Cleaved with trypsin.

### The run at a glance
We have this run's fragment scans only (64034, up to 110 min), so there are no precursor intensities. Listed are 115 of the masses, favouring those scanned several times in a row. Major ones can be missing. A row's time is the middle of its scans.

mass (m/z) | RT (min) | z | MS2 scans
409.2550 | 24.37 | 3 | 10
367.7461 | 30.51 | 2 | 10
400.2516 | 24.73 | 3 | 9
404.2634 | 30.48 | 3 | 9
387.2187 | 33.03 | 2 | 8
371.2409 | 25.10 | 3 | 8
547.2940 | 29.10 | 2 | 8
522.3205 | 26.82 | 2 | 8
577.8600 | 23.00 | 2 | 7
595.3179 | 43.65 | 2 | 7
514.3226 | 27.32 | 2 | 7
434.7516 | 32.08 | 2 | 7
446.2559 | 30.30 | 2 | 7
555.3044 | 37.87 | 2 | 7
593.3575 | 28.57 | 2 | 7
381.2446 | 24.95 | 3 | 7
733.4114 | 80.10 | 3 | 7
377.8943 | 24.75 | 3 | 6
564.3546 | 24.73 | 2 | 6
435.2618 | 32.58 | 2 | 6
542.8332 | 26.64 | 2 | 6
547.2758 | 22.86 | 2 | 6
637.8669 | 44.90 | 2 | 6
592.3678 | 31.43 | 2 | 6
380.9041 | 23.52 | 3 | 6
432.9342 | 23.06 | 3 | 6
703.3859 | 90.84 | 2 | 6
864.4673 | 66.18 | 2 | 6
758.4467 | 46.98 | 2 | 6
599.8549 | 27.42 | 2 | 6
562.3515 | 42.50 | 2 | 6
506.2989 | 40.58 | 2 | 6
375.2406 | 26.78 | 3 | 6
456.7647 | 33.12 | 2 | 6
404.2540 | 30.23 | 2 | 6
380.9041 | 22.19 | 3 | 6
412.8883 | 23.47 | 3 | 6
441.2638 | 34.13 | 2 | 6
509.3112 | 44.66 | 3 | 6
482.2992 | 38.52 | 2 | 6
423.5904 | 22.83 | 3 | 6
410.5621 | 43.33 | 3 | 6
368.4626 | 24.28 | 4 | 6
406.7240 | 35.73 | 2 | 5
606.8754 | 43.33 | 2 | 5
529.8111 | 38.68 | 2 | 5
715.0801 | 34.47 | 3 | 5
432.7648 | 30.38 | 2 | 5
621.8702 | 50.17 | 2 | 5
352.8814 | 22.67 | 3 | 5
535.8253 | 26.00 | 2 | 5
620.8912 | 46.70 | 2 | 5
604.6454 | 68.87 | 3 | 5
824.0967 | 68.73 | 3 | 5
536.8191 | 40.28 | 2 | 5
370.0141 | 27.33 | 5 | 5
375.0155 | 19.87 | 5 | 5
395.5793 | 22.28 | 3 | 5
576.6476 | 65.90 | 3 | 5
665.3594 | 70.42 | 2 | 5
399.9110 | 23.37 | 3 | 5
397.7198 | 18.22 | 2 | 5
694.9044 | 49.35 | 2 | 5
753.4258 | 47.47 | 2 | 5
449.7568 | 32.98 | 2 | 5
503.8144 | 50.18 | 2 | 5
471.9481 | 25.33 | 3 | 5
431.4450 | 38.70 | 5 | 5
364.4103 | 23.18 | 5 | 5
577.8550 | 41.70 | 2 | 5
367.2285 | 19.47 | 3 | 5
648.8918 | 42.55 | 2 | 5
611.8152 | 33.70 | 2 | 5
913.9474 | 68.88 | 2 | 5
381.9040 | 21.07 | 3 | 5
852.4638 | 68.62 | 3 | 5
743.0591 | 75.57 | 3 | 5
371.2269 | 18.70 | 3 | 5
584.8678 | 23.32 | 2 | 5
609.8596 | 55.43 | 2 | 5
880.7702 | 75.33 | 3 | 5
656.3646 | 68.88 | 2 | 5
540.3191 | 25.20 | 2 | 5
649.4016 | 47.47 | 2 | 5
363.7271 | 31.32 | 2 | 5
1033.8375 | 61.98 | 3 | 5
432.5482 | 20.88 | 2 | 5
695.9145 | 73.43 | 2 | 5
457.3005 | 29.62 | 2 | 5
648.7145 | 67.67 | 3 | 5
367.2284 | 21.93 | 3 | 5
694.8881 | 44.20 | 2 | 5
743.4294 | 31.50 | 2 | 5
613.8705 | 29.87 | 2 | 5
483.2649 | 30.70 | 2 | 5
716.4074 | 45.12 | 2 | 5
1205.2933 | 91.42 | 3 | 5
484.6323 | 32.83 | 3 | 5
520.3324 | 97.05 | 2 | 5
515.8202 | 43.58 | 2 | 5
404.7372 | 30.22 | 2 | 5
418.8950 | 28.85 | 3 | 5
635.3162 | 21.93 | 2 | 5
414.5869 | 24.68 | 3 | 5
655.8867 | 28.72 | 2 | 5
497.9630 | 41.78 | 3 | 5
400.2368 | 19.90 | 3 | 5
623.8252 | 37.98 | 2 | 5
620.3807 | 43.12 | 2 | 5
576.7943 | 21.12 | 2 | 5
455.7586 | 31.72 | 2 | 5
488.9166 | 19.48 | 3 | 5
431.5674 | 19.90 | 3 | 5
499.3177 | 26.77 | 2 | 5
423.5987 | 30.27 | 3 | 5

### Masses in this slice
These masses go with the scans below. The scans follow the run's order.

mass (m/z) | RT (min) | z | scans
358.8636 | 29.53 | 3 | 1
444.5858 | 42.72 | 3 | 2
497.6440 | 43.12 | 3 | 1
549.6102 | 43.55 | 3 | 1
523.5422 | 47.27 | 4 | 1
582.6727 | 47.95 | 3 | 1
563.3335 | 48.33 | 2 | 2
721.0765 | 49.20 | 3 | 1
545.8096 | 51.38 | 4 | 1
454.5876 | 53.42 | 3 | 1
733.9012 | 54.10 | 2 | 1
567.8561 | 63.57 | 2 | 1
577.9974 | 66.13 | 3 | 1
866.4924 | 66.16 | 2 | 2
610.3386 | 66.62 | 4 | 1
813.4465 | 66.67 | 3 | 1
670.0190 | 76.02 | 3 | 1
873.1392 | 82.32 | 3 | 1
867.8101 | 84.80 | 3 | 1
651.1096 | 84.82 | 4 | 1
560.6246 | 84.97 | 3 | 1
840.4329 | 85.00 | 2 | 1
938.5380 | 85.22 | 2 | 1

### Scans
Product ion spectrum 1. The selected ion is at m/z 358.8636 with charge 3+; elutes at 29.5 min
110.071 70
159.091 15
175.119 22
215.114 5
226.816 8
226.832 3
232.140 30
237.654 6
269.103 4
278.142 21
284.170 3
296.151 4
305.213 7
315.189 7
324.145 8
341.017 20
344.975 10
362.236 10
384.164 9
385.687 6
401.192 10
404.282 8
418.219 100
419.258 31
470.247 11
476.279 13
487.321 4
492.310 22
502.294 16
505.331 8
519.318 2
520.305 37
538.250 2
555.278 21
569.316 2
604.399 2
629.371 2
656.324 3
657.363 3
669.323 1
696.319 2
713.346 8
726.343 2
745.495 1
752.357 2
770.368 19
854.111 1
What it could be:
* [TMTpro]-GGTHWGR: 99%
Marked peaks: imm. H (110.071), imm. W (159.091), y1 (175.119), y2-NH3 (215.114), y2 (232.140), y4²⁺ (278.142), int(HW-CO) (296.151), whole tag (305.213), int(HW) (324.145), b1 (362.236), y3-NH3 (401.192), y3 (418.219), b2 (419.258), a3 (492.310), b3-H2O (502.294), b3 (520.305), y4-NH3 (538.250), y4 (555.278), a4 (629.371), y5 (656.324), b4 (657.363), y6-NH3 (696.319), y6 (713.346)

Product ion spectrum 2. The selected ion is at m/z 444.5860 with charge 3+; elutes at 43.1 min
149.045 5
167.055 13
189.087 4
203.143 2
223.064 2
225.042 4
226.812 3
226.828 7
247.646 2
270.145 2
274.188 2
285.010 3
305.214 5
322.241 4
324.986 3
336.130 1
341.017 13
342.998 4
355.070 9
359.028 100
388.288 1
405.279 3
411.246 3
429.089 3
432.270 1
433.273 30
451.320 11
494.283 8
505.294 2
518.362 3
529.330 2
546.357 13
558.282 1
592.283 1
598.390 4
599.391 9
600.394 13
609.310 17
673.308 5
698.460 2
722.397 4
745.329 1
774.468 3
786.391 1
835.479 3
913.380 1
What it could be:
* [TMTpro]-QLIDM[Oxidation]HVR: 99%
Marked peaks: y2 (274.188), whole tag (305.214), a1 (405.279), y3 (411.246), b1 (433.273), y4-CH4SO (494.283), a2 (518.362), b2-NH3 (529.330), b2 (546.357), y4 (558.282), y5-CH4SO (609.310), y5 (673.308), y6-CH4SO (722.397), b4 (774.468), y6 (786.391), y7-CH4SO (835.479)

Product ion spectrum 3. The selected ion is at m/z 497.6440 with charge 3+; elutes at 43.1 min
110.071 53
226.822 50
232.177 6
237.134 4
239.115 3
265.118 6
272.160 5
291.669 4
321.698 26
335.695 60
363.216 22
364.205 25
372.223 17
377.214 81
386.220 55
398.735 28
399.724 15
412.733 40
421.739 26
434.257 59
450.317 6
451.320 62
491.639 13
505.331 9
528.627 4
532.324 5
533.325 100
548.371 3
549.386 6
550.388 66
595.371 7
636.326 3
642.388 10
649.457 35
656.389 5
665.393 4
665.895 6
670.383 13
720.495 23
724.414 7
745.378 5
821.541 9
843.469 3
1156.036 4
What it could be:
* [TMTpro]-EVHTAVVK[TMTpro]: 99%
Marked peaks: imm. H (110.071), int(VH) (237.134), int(HT) (239.115), int(TAV) (272.160), b3²⁺ (335.695), b4-H2O²⁺ (377.214), b4²⁺ (386.220), b5-H2O²⁺ (412.733), b5²⁺ (421.739), b1 (434.257), y1 (451.320), prec-H2O³⁺ (491.639), a2 (505.331), b2 (533.325), y2 (550.388), a3 (642.388), y3 (649.457), b3 (670.383), y4 (720.495), y5 (821.541)

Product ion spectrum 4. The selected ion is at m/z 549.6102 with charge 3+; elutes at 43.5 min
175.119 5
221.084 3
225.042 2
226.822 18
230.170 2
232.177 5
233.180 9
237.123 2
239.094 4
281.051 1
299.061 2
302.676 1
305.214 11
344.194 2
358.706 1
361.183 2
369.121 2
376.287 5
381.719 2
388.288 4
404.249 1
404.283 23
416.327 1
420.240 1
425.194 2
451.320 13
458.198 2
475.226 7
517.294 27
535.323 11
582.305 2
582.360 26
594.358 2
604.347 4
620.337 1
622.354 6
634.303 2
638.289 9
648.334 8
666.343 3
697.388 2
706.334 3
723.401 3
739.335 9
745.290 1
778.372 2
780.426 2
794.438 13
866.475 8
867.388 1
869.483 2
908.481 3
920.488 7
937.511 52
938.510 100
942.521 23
What it could be:
* [TMTpro]-VMSTGQTYNADR: 99%
Marked peaks: y1 (175.119), whole tag (305.214), y3 (361.183), a1 (376.287), b1 (404.283), y7-H2O²⁺ (425.194), y4-NH3 (458.198), y4 (475.226), b2 (535.323), a3 (594.358), b3-H2O (604.347), b3 (622.354), y5 (638.289), b4 (723.401), y6 (739.335), b5 (780.426), y7 (867.388), b6 (908.481)

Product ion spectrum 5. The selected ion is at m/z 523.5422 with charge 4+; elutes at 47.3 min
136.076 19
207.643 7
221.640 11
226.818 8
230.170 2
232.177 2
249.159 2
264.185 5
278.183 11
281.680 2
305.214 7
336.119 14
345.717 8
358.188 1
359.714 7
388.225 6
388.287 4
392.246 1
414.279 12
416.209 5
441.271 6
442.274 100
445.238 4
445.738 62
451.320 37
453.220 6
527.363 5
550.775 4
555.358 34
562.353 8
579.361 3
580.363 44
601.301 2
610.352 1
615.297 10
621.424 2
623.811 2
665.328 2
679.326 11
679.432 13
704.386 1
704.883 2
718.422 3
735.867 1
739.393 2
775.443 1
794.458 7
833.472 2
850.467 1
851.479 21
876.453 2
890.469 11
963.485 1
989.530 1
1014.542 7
What it could be:
* [TMTpro]-SFAEHSHEQLVAK[TMTpro]: 90%
Marked peaks: whole tag (305.214), b1 (392.246), y1 (451.320), b9³⁺ (453.220), b7²⁺ (550.775), b3 (610.352), b8²⁺ (615.297), y3 (621.424), b9²⁺ (679.326), b10²⁺ (735.867), b4 (739.393), b5 (876.453), b6 (963.485)
Likely co-fragmented peptide: [TMTpro]-HIYGDVEK[TMTpro], charge 3, m/z 523.64; its peaks: b2 (555.358), y2 (580.363), y3 (679.432), b3 (718.422), b4 (775.443), y4 (794.458), y5 (851.479), b5 (890.469), b6 (989.530), y6 (1014.542)

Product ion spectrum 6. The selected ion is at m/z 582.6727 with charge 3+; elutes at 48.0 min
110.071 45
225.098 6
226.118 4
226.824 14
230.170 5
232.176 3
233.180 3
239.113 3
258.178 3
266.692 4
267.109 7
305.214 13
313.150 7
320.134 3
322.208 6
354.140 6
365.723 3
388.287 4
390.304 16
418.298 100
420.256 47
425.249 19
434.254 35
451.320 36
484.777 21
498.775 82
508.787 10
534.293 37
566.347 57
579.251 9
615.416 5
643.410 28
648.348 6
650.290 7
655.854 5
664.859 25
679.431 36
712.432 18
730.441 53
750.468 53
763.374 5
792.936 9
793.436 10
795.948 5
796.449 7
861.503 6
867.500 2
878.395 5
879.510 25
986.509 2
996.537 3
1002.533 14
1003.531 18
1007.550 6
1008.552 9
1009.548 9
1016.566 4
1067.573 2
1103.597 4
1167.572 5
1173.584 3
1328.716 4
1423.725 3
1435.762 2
What it could be:
* [TMTpro]-IPQSHEAIDK[TMTpro]: 99%
Marked peaks: imm. H (110.071), int(SH) (225.098), int(PQ) (226.118), int(HE-CO) (239.113), int(HE) (267.109), whole tag (305.214), int(PQS) (313.150), int(SHE) (354.140), a1 (390.304), b1 (418.298), b5-H2O²⁺ (425.249), b5²⁺ (434.254), y1 (451.320), b6²⁺ (498.775), y6²⁺ (508.787), b7²⁺ (534.293), y2 (566.347), int(PQSHE) (579.251), a3 (615.416), b3 (643.410), b9²⁺ (648.348), int(PQSHEA) (650.290), y9-H2O²⁺ (655.854), y9²⁺ (664.859), y3 (679.431), b4-H2O (712.432), b4 (730.441), y4 (750.468), y5-H2O (861.503), b5 (867.500), y5 (879.510), b6 (996.537), y6 (1016.566), b7 (1067.573), y7 (1103.597), y9 (1328.716)

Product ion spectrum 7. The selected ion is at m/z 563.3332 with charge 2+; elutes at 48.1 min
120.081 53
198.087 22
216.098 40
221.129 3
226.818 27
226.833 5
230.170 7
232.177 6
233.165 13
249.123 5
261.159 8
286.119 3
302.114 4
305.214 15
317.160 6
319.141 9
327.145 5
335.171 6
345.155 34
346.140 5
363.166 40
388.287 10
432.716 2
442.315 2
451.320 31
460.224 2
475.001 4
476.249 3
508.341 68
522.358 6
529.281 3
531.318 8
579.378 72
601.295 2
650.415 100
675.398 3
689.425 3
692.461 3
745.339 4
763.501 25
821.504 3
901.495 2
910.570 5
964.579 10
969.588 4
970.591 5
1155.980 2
What it could be:
* NTFIAAGK[TMTpro]: 99%
Marked peaks: imm. F (120.081), b2-H2O (198.087), b2 (216.098), int(TF-CO) (221.129), int(FI-CO) (233.165), int(TF) (249.123), int(FI) (261.159), whole tag (305.214), a3 (335.171), b3-H2O (345.155), b3-NH3 (346.140), b3 (363.166), y1 (451.320), b4 (476.249), y2 (508.341), b5-H2O (529.281), y3 (579.378), b6-NH3 (601.295), y4 (650.415), y5 (763.501), y6 (910.570)

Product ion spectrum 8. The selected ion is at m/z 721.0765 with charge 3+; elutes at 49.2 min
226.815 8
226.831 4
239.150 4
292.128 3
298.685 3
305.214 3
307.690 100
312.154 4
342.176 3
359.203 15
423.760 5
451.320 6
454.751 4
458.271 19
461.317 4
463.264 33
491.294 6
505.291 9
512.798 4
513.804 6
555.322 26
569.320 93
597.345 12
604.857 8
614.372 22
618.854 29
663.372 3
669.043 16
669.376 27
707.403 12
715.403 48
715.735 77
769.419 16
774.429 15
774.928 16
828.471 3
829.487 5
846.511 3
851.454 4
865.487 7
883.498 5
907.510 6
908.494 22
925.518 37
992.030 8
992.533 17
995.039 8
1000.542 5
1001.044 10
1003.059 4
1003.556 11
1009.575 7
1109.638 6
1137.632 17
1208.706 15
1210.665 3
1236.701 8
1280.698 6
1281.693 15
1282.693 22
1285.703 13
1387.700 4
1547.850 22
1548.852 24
What it could be:
* [TMTpro]-RVGGATYQVPVDVRPSR: 99%
Marked peaks: int(YQ) (292.128), y5-H2O²⁺ (298.685), whole tag (305.214), y5²⁺ (307.690), int(PVD) (312.154), y3-NH3 (342.176), y3 (359.203), b6²⁺ (423.760), y8-NH3²⁺ (454.751), b1 (461.317), y8²⁺ (463.264), b7²⁺ (505.291), y9²⁺ (512.798), b8²⁺ (569.320), y5-NH3 (597.345), y5 (614.372), b9²⁺ (618.854), prec-NH3³⁺ (715.403), prec-NH3³⁺ M+1 (715.735), b12²⁺ (774.429), b12²⁺ M+1 (774.928), y7 (828.471), b6-NH3 (829.487), b6 (846.511), y8-H2O (907.510), y8-NH3 (908.494), y8 (925.518), b7 (1009.575), a8 (1109.638), b8 (1137.632), a9 (1208.706), b9 (1236.701), b12 (1547.850), b12 M+1 (1548.852)

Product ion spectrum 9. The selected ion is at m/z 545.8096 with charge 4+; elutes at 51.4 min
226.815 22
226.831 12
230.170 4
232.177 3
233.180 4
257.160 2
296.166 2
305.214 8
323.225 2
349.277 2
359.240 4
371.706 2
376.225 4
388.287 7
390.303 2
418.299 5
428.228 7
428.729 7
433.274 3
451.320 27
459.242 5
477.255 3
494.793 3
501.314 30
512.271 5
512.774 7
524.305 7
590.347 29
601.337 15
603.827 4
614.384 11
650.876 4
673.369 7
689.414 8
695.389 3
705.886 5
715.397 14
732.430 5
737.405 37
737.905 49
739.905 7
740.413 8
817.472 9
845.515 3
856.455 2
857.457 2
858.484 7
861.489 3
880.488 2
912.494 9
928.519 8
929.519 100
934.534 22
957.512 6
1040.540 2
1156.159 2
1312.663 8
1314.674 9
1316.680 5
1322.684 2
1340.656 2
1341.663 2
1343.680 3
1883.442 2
What it could be:
* [TMTpro]-DAYK[TMTpro]DVEHYK[TMTpro]: 90%
Marked peaks: whole tag (305.214), y3²⁺ (376.225), y1 (451.320), b5²⁺ (601.337), y2 (614.384), b6²⁺ (650.876), b7²⁺ (715.397), b9-H2O²⁺ (856.455), y4 (880.488)

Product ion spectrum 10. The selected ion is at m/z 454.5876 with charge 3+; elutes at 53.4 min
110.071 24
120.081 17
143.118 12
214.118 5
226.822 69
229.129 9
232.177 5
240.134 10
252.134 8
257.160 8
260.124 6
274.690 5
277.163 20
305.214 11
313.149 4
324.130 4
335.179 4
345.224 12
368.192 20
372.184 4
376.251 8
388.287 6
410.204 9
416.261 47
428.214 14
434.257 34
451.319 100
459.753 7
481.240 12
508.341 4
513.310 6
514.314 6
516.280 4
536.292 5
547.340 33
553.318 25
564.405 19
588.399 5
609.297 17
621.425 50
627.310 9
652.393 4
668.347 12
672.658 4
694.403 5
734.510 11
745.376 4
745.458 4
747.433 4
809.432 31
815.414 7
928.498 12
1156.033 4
What it could be:
* [TMTpro]-ELFDHAVAR: 99%
Marked peaks: imm. H (110.071), imm. F (120.081), y2-NH3 (229.129), y5²⁺ (277.163), whole tag (305.214), int(DHA) (324.130), y3 (345.224), y4 (416.261), b1 (434.257), y5-NH3 (536.292), b2 (547.340), y5 (553.318), y6 (668.347), b3 (694.403), b4 (809.432), y7 (815.414), y8 (928.498)

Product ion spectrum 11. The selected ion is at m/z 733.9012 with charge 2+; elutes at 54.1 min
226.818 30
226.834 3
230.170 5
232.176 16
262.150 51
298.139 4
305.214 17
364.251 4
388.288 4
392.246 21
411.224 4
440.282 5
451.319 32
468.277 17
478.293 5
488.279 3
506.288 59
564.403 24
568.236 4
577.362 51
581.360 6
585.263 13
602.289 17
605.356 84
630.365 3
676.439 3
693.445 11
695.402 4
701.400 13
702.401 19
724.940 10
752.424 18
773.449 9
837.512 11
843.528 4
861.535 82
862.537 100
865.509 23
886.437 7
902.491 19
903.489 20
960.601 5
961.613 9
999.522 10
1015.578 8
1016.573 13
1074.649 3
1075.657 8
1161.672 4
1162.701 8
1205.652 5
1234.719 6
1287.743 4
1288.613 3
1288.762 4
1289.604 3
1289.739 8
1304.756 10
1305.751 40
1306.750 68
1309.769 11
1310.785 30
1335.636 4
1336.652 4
What it could be:
* [TMTpro]-YLNGIPQDSR: 99%
Marked peaks: y2 (262.150), whole tag (305.214), a1 (440.282), b1 (468.277), b2 (581.360), y5-NH3 (585.263), y5 (602.289), b3 (695.402), b4 (752.424), a5 (837.512), b5 (865.509), y8 (886.437), y9 (999.522), b8 (1205.652)
Likely co-fragmented peptide: [TMTpro]-SNVPAELK[TMTpro], charge 2, m/z 733.45; its peaks: y1 (451.319), b2 (506.288), y2 (564.403), b3 (605.356), y3 (693.445), b5 (773.449), y5 (861.535), b6 (902.491), y6 (960.601), b7 (1015.578), y7 (1074.649)

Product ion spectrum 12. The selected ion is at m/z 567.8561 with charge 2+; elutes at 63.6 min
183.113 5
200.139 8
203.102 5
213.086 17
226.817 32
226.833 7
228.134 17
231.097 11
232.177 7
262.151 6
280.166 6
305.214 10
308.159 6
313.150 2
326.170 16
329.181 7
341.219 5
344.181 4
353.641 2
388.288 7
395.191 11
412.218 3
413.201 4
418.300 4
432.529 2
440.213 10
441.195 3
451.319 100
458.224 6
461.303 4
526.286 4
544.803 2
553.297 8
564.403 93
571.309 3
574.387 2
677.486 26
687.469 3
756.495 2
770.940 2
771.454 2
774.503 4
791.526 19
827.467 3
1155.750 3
What it could be:
* ETLNLLK[TMTpro]: 99%
Marked peaks: int(LN-CO) (200.139), a2 (203.102), b2-H2O (213.086), int(LN) (228.134), b2 (231.097), whole tag (305.214), b3-H2O (326.170), int(TLN) (329.181), int(LNL) (341.219), b3 (344.181), b4-H2O (440.213), b4-NH3 (441.195), y1 (451.319), b4 (458.224), b5-H2O (553.297), y2 (564.403), b5 (571.309), y3 (677.486), y4-NH3 (774.503), y4 (791.526)

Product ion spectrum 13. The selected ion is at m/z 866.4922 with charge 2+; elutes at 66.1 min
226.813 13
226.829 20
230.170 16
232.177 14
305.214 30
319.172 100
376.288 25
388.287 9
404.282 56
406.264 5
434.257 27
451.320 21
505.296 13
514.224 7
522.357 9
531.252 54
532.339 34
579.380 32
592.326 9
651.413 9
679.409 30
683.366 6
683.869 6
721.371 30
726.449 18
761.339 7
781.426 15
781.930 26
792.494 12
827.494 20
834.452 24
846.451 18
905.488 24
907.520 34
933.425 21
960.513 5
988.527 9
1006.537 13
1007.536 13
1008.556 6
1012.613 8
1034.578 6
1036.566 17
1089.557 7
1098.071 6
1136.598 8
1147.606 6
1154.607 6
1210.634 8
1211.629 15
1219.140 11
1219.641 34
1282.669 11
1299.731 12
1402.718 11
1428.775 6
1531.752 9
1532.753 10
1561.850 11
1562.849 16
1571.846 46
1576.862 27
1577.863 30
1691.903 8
What it could be:
* [TMTpro]-EASELATFGAK[TMTpro]: 99%
Marked peaks: whole tag (305.214), a1 (406.264), b1 (434.257), y1 (451.320), b2 (505.296), y2 (522.357), y3 (579.380), b3 (592.326), b4 (721.371), y4 (726.449), y5 (827.494), b5 (834.452), b6 (905.488), b7-H2O (988.527), b7 (1006.537), b7 M+1 (1007.536), b9 (1210.634)
Likely co-fragmented peptide: [TMTpro]-VQFIDEPVK[TMTpro]ATTEPDGSR, charge 3, m/z 866.47; its peaks: y3 (319.172), y5 (531.252), b2 (532.339), b3 (679.409), y7 (761.339), b4 (792.494), b5 (907.520), y9 (933.425), b6 (1036.566), y12 (1561.850)

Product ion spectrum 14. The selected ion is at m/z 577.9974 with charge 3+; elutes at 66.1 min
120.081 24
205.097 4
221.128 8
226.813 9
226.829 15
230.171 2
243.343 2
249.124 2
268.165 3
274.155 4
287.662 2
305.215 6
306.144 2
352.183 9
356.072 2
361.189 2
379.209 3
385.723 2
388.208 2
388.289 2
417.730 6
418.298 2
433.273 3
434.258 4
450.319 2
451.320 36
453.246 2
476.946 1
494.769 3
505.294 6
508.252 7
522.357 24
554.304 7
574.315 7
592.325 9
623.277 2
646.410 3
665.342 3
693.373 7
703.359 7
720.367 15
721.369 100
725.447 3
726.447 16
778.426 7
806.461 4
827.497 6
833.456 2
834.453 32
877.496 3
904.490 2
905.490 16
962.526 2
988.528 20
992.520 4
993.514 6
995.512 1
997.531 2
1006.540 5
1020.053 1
Same neutral mass as scan 13, in a different charge state and at about the same time. The peaks in common include that scan's b4, b5, b6, b7, y1, y2, y4 and y5.
What it could be:
* [TMTpro]-EASELATFGAK[TMTpro]: 99%
Marked peaks: imm. F (120.081), int(FG) (205.097), int(TF-CO) (221.128), int(TF) (249.124), whole tag (305.215), int(TFG) (306.144), b1 (434.258), y1 (451.320), b2 (505.294), y2 (522.357), b3-H2O (574.315), b3 (592.325), a4 (693.373), b4-H2O (703.359), b4 (721.369), y4 (726.447), a5 (806.461), y5 (827.497), b5 (834.453), a6 (877.496), b6 (905.490), b7-H2O (988.528), b7 (1006.540)

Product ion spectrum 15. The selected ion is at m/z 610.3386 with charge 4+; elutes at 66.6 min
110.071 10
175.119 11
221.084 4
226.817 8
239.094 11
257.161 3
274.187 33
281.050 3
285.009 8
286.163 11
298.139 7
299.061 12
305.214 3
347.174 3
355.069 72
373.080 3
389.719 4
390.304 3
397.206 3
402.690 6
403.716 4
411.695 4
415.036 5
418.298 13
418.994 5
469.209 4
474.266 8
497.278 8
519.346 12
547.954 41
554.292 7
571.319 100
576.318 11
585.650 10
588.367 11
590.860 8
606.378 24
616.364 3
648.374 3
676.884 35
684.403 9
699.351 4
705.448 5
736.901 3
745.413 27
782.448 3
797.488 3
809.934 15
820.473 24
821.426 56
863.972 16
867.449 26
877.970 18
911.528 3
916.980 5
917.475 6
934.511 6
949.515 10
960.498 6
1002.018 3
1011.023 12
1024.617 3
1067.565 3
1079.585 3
What it could be:
* [TMTpro]-LTSVDEHGDRLNIIPAEVR: 99%
Marked peaks: imm. H (110.071), y1 (175.119), y2-NH3 (257.161), y2 (274.187), y5²⁺ (286.163), int(PAE) (298.139), whole tag (305.214), a1 (390.304), int(PAEV) (397.206), b1 (418.298), y4 (474.266), y13³⁺ (497.278), b2 (519.346), b12³⁺ (547.954), y5-NH3 (554.292), y5 (571.319), b13³⁺ (585.650), b3-H2O (588.367), y10²⁺ (590.860), b3 (606.378), y11²⁺ (648.374), y12²⁺ (676.884), y6 (684.403), b10-NH3²⁺ (699.351), b4 (705.448), y13-NH3²⁺ (736.901), y13²⁺ (745.413), y7 (797.488), y14²⁺ (809.934), b5 (820.473), b12²⁺ (821.426), y15²⁺ (867.449), b13²⁺ (877.970), y8 (911.528), y16²⁺ (916.980), y16²⁺ M+1 (917.475), b14²⁺ (934.511), b6 (949.515), y17²⁺ (960.498), y18-H2O²⁺ (1002.018), y18²⁺ (1011.023), y9 (1024.617)

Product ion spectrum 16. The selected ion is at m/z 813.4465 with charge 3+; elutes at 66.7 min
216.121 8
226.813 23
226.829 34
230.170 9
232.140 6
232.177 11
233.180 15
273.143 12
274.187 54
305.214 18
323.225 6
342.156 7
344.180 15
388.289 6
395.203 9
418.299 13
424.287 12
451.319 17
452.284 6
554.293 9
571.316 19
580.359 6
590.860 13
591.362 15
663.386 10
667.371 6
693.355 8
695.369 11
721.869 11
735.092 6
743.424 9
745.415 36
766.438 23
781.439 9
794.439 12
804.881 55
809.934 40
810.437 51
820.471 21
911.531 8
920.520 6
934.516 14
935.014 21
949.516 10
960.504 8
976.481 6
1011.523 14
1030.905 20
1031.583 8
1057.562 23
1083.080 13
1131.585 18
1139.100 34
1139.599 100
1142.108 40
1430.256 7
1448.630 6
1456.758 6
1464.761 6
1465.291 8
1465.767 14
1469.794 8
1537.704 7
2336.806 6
Same neutral mass as scan 15, at another charge and at about the same time. Recurring here: scan 15's b14²⁺, y2, y5, y8, y10²⁺, y13²⁺, y14²⁺ and y17²⁺.
What it could be:
* [TMTpro]-LTSVDEHGDRLNIIPAEVR: 90%
Marked peaks: y2 (274.187), whole tag (305.214), b1 (418.299), y5-NH3 (554.293), y5 (571.316), y10²⁺ (590.860), y10²⁺ M+1 (591.362), y6-NH3 (667.371), y13²⁺ (745.415), y14²⁺ (809.934), y14²⁺ M+1 (810.437), b5 (820.471), y8 (911.531), b14²⁺ (934.516), b14²⁺ M+1 (935.014), b6 (949.516), y17²⁺ (960.504), b17²⁺ (1083.080)

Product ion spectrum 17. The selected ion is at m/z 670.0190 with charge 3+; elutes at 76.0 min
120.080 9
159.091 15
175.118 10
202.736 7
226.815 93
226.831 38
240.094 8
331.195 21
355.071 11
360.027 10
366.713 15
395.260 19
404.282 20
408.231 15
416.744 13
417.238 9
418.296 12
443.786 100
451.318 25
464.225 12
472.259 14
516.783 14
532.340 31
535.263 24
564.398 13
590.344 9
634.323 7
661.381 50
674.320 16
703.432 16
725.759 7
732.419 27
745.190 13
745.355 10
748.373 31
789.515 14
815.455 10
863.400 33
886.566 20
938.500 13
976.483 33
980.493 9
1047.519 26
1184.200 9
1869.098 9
What it could be:
* [TMTpro]-VQEATQAIN[Deamidated]NVAGTMR: 98%
Marked peaks: y1 (175.118), b1 (404.282), y4 (464.225), b2 (532.340), y5 (535.263), b3 (661.381), b4 (732.419), y7 (748.373), b5-H2O (815.455), y8 (863.400), y9 (976.483), y10 (1047.519)

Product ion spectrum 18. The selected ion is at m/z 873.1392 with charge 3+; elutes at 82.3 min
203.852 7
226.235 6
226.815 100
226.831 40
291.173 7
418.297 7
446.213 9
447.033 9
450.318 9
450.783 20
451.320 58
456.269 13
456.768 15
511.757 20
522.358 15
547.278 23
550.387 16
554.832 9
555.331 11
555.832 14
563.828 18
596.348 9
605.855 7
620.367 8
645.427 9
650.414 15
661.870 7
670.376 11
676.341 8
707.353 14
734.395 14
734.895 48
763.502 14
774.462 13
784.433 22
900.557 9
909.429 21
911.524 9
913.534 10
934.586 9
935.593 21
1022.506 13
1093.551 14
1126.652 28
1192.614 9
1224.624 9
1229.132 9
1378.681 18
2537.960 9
What it could be:
* [TMTpro]-EGDTW[Oxidation]LAVADLPEHLQAK[TMTpro]: 90%
Marked peaks: y5²⁺ (450.783), y1 (451.320), y2 (522.358), y7-H2O²⁺ (554.832), y7-H2O²⁺ M+1 (555.331), y7-H2O²⁺ M+2 (555.832), y7²⁺ (563.828), y8²⁺ (620.367), y3 (650.414), int(PEHLQA) (676.341), b4 (707.353), y4 (763.502), y5 (900.557), b5 (909.429), b6 (1022.506), b7 (1093.551), y7 (1126.652), b8 (1192.614), b10 (1378.681)

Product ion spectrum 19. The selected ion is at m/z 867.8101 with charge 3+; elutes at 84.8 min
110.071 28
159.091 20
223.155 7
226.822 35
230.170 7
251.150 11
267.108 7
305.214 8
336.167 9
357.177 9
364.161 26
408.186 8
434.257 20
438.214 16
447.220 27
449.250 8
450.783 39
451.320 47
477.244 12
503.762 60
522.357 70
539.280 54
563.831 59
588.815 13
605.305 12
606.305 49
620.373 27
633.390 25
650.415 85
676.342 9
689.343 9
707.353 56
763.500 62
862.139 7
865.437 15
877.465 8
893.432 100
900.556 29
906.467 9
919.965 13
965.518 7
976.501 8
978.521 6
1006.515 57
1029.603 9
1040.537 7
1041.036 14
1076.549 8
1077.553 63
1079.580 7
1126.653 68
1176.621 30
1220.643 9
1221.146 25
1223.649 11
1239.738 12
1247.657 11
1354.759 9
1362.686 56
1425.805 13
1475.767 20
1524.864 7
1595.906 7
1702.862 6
Against scan 18, the neutral mass is about 15.99 Da lighter. The peaks in common include that scan's y2, y3, y4, y5, y5²⁺, y7, y7²⁺ and y8²⁺. Moved by the same mass: scan 18's b5 to 893.432, b6 to 1006.515, b7 to 1077.553, b8 to 1176.621, b10 to 1362.686.
What it could be:
* [TMTpro]-EGDTWLAVADLPEHLQAK[TMTpro]: 99%
Marked peaks: imm. H (110.071), imm. W (159.091), int(HL-CO) (223.155), int(HL) (251.150), int(EH) (267.108), whole tag (305.214), int(AVAD) (357.177), int(PEH) (364.161), b1 (434.257), y5²⁺ (450.783), y1 (451.320), int(LPEH) (477.244), y2 (522.357), y7²⁺ (563.831), int(PEHLQ) (605.305), b3 (606.305), y8²⁺ (620.373), y3-NH3 (633.390), y3 (650.415), int(PEHLQA) (676.342), b4-H2O (689.343), b4 (707.353), y4 (763.500), prec-NH3³⁺ (862.139), a5 (865.437), b5 (893.432), y5 (900.556), b14²⁺ (919.965), b15²⁺ (976.501), a6 (978.521), b6 (1006.515), y6 (1029.603), b16²⁺ (1040.537), b16²⁺ M+1 (1041.036), b7 (1077.553), y7 (1126.653), b8 (1176.621), y8 (1239.738), b9 (1247.657), y9 (1354.759), b10 (1362.686), y10 (1425.805), b11 (1475.767), y11 (1524.864), y12 (1595.906)

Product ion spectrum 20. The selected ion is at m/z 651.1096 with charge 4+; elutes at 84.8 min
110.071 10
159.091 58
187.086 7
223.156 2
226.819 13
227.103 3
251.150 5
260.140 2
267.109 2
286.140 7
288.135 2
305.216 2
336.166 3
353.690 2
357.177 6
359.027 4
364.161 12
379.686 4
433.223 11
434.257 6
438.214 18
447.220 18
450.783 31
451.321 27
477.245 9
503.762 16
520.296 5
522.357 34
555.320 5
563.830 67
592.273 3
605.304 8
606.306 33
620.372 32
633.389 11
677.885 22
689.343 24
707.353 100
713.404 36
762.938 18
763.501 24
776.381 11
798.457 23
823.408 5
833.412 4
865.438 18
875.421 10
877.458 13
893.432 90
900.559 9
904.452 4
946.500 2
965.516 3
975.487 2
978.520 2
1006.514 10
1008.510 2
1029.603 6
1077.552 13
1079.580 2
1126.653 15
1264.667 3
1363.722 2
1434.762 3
The same neutral mass as scan 19, in a different charge state and at about the same time. Recurring here: that scan's y2, y4, y5, y5²⁺, y6, y7, y7²⁺ and y8²⁺.
What it could be:
* [TMTpro]-EGDTWLAVADLPEHLQAK[TMTpro]: 99%
Marked peaks: imm. H (110.071), imm. W (159.091), int(HL-CO) (223.156), int(PE) (227.103), int(HL) (251.150), int(TW-CO) (260.140), int(EH) (267.109), int(VAD) (286.140), int(TW) (288.135), whole tag (305.216), int(AVAD) (357.177), int(PEH) (364.161), b1 (434.257), y5²⁺ (450.783), y1 (451.321), int(LPEH) (477.245), y2 (522.357), y7-NH3²⁺ (555.320), y7²⁺ (563.830), int(PEHLQ) (605.304), b3 (606.306), y8²⁺ (620.372), y3-NH3 (633.389), y9²⁺ (677.885), b4-H2O (689.343), b4 (707.353), y10²⁺ (713.404), y11²⁺ (762.938), y4 (763.501), y12²⁺ (798.457), a5 (865.438), b5-H2O (875.421), b5 (893.432), y5 (900.559), a6 (978.520), b6 (1006.514), y6 (1029.603), b7 (1077.552), y7 (1126.653)

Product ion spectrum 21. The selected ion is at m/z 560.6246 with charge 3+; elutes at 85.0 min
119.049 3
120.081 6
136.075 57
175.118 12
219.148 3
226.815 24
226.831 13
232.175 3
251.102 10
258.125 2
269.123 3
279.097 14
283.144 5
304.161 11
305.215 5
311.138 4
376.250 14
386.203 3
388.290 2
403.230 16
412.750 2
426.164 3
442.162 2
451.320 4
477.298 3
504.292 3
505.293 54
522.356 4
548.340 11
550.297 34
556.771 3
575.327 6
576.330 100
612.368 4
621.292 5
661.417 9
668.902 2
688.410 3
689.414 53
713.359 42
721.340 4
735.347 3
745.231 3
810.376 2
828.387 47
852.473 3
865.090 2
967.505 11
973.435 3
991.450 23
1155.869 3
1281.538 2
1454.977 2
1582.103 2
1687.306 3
What it could be:
* [TMTpro]-AEALYDYFVER: 99%
Marked peaks: imm. F (120.081), imm. Y (136.075), y1 (175.118), int(YD-CO) (251.102), int(YD) (279.097), int(YF-CO) (283.144), y2 (304.161), whole tag (305.215), int(YF) (311.138), b1 (376.250), y3-NH3 (386.203), y3 (403.230), int(DYF) (426.164), int(YDY) (442.162), a2 (477.298), b2 (505.293), a3 (548.340), y4 (550.297), b3 (576.330), a4 (661.417), b4 (689.414), y5 (713.359), y6-H2O (810.376), y6 (828.387), b5 (852.473), b6 (967.505), y7-H2O (973.435), y7 (991.450)

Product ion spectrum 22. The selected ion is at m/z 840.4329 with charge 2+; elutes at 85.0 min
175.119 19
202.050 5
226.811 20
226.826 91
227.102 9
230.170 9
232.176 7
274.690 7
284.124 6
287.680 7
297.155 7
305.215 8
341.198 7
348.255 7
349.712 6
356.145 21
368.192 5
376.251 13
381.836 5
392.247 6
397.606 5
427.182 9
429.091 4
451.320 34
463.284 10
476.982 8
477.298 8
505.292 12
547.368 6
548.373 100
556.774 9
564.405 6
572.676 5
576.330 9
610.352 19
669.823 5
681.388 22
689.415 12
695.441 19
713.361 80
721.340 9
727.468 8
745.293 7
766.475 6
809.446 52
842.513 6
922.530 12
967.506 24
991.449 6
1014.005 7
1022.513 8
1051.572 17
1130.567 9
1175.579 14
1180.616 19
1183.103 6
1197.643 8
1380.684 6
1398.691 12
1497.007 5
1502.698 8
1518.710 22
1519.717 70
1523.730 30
Same neutral mass as scan 21, at another charge and at about the same time. Recurring here: that scan's b1, b2, b3, b4, b6, y1, y5 and y7.
What it could be:
* [TMTpro]-AEALYDYFVER: 99%
Marked peaks: y1 (175.119), whole tag (305.215), a1 (348.255), b1 (376.251), a2 (477.298), b2 (505.292), b3 (576.330), b4 (689.415), y5 (713.361), b6 (967.506), y7 (991.449), b7 (1130.567), y9 (1175.579)

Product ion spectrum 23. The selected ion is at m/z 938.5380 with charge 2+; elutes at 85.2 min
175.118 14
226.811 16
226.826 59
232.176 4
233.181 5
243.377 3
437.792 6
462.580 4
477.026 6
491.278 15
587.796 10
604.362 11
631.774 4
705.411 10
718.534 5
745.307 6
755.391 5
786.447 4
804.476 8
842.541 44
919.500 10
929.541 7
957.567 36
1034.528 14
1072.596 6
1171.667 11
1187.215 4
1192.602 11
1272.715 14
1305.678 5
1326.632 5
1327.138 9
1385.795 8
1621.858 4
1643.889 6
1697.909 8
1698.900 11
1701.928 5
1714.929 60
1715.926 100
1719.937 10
What it could be:
* [TMTpro]-GELTVDDSAIIGIIR: 99%
Marked peaks: y1 (175.118), b2 (491.278), b3 (604.362), b4 (705.411), b5 (804.476), y8 (842.541), b6 (919.500), prec-H2O²⁺ (929.541), y9 (957.567), b7 (1034.528), y10 (1072.596), y11 (1171.667), b9 (1192.602), y12 (1272.715), b10 (1305.678), y13 (1385.795)

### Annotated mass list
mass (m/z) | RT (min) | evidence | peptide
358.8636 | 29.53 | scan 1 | [TMTpro]-GGTHWGR
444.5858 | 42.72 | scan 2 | [TMTpro]-QLIDM[Oxidation]HVR
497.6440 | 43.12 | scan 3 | [TMTpro]-EVHTAVVK[TMTpro]
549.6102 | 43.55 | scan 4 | [TMTpro]-VMSTGQTYNADR
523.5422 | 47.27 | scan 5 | [TMTpro]-SFAEHSHEQLVAK[TMTpro]
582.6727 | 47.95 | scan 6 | [TMTpro]-IPQSHEAIDK[TMTpro]
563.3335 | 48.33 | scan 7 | NTFIAAGK[TMTpro]
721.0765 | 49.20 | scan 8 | [TMTpro]-RVGGATYQVPVDVRPSR
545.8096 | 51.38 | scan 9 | [TMTpro]-DAYK[TMTpro]DVEHYK[TMTpro]
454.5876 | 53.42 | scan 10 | [TMTpro]-ELFDHAVAR
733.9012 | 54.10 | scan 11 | [TMTpro]-YLNGIPQDSR
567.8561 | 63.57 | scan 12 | ETLNLLK[TMTpro]
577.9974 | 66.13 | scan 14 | [TMTpro]-EASELATFGAK[TMTpro]
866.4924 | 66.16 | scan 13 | [TMTpro]-EASELATFGAK[TMTpro]
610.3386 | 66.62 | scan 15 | [TMTpro]-LTSVDEHGDRLNIIPAEVR
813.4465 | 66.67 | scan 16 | [TMTpro]-LTSVDEHGDRLNIIPAEVR
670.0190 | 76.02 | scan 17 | [TMTpro]-VQEATQAIN[Deamidated]NVAGTMR
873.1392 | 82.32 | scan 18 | [TMTpro]-EGDTW[Oxidation]LAVADLPEHLQAK[TMTpro]
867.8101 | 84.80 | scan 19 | [TMTpro]-EGDTWLAVADLPEHLQAK[TMTpro]
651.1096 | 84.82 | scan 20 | [TMTpro]-EGDTWLAVADLPEHLQAK[TMTpro]
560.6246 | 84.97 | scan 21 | [TMTpro]-AEALYDYFVER
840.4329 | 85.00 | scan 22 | [TMTpro]-AEALYDYFVER
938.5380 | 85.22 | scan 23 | [TMTpro]-GELTVDDSAIIGIIR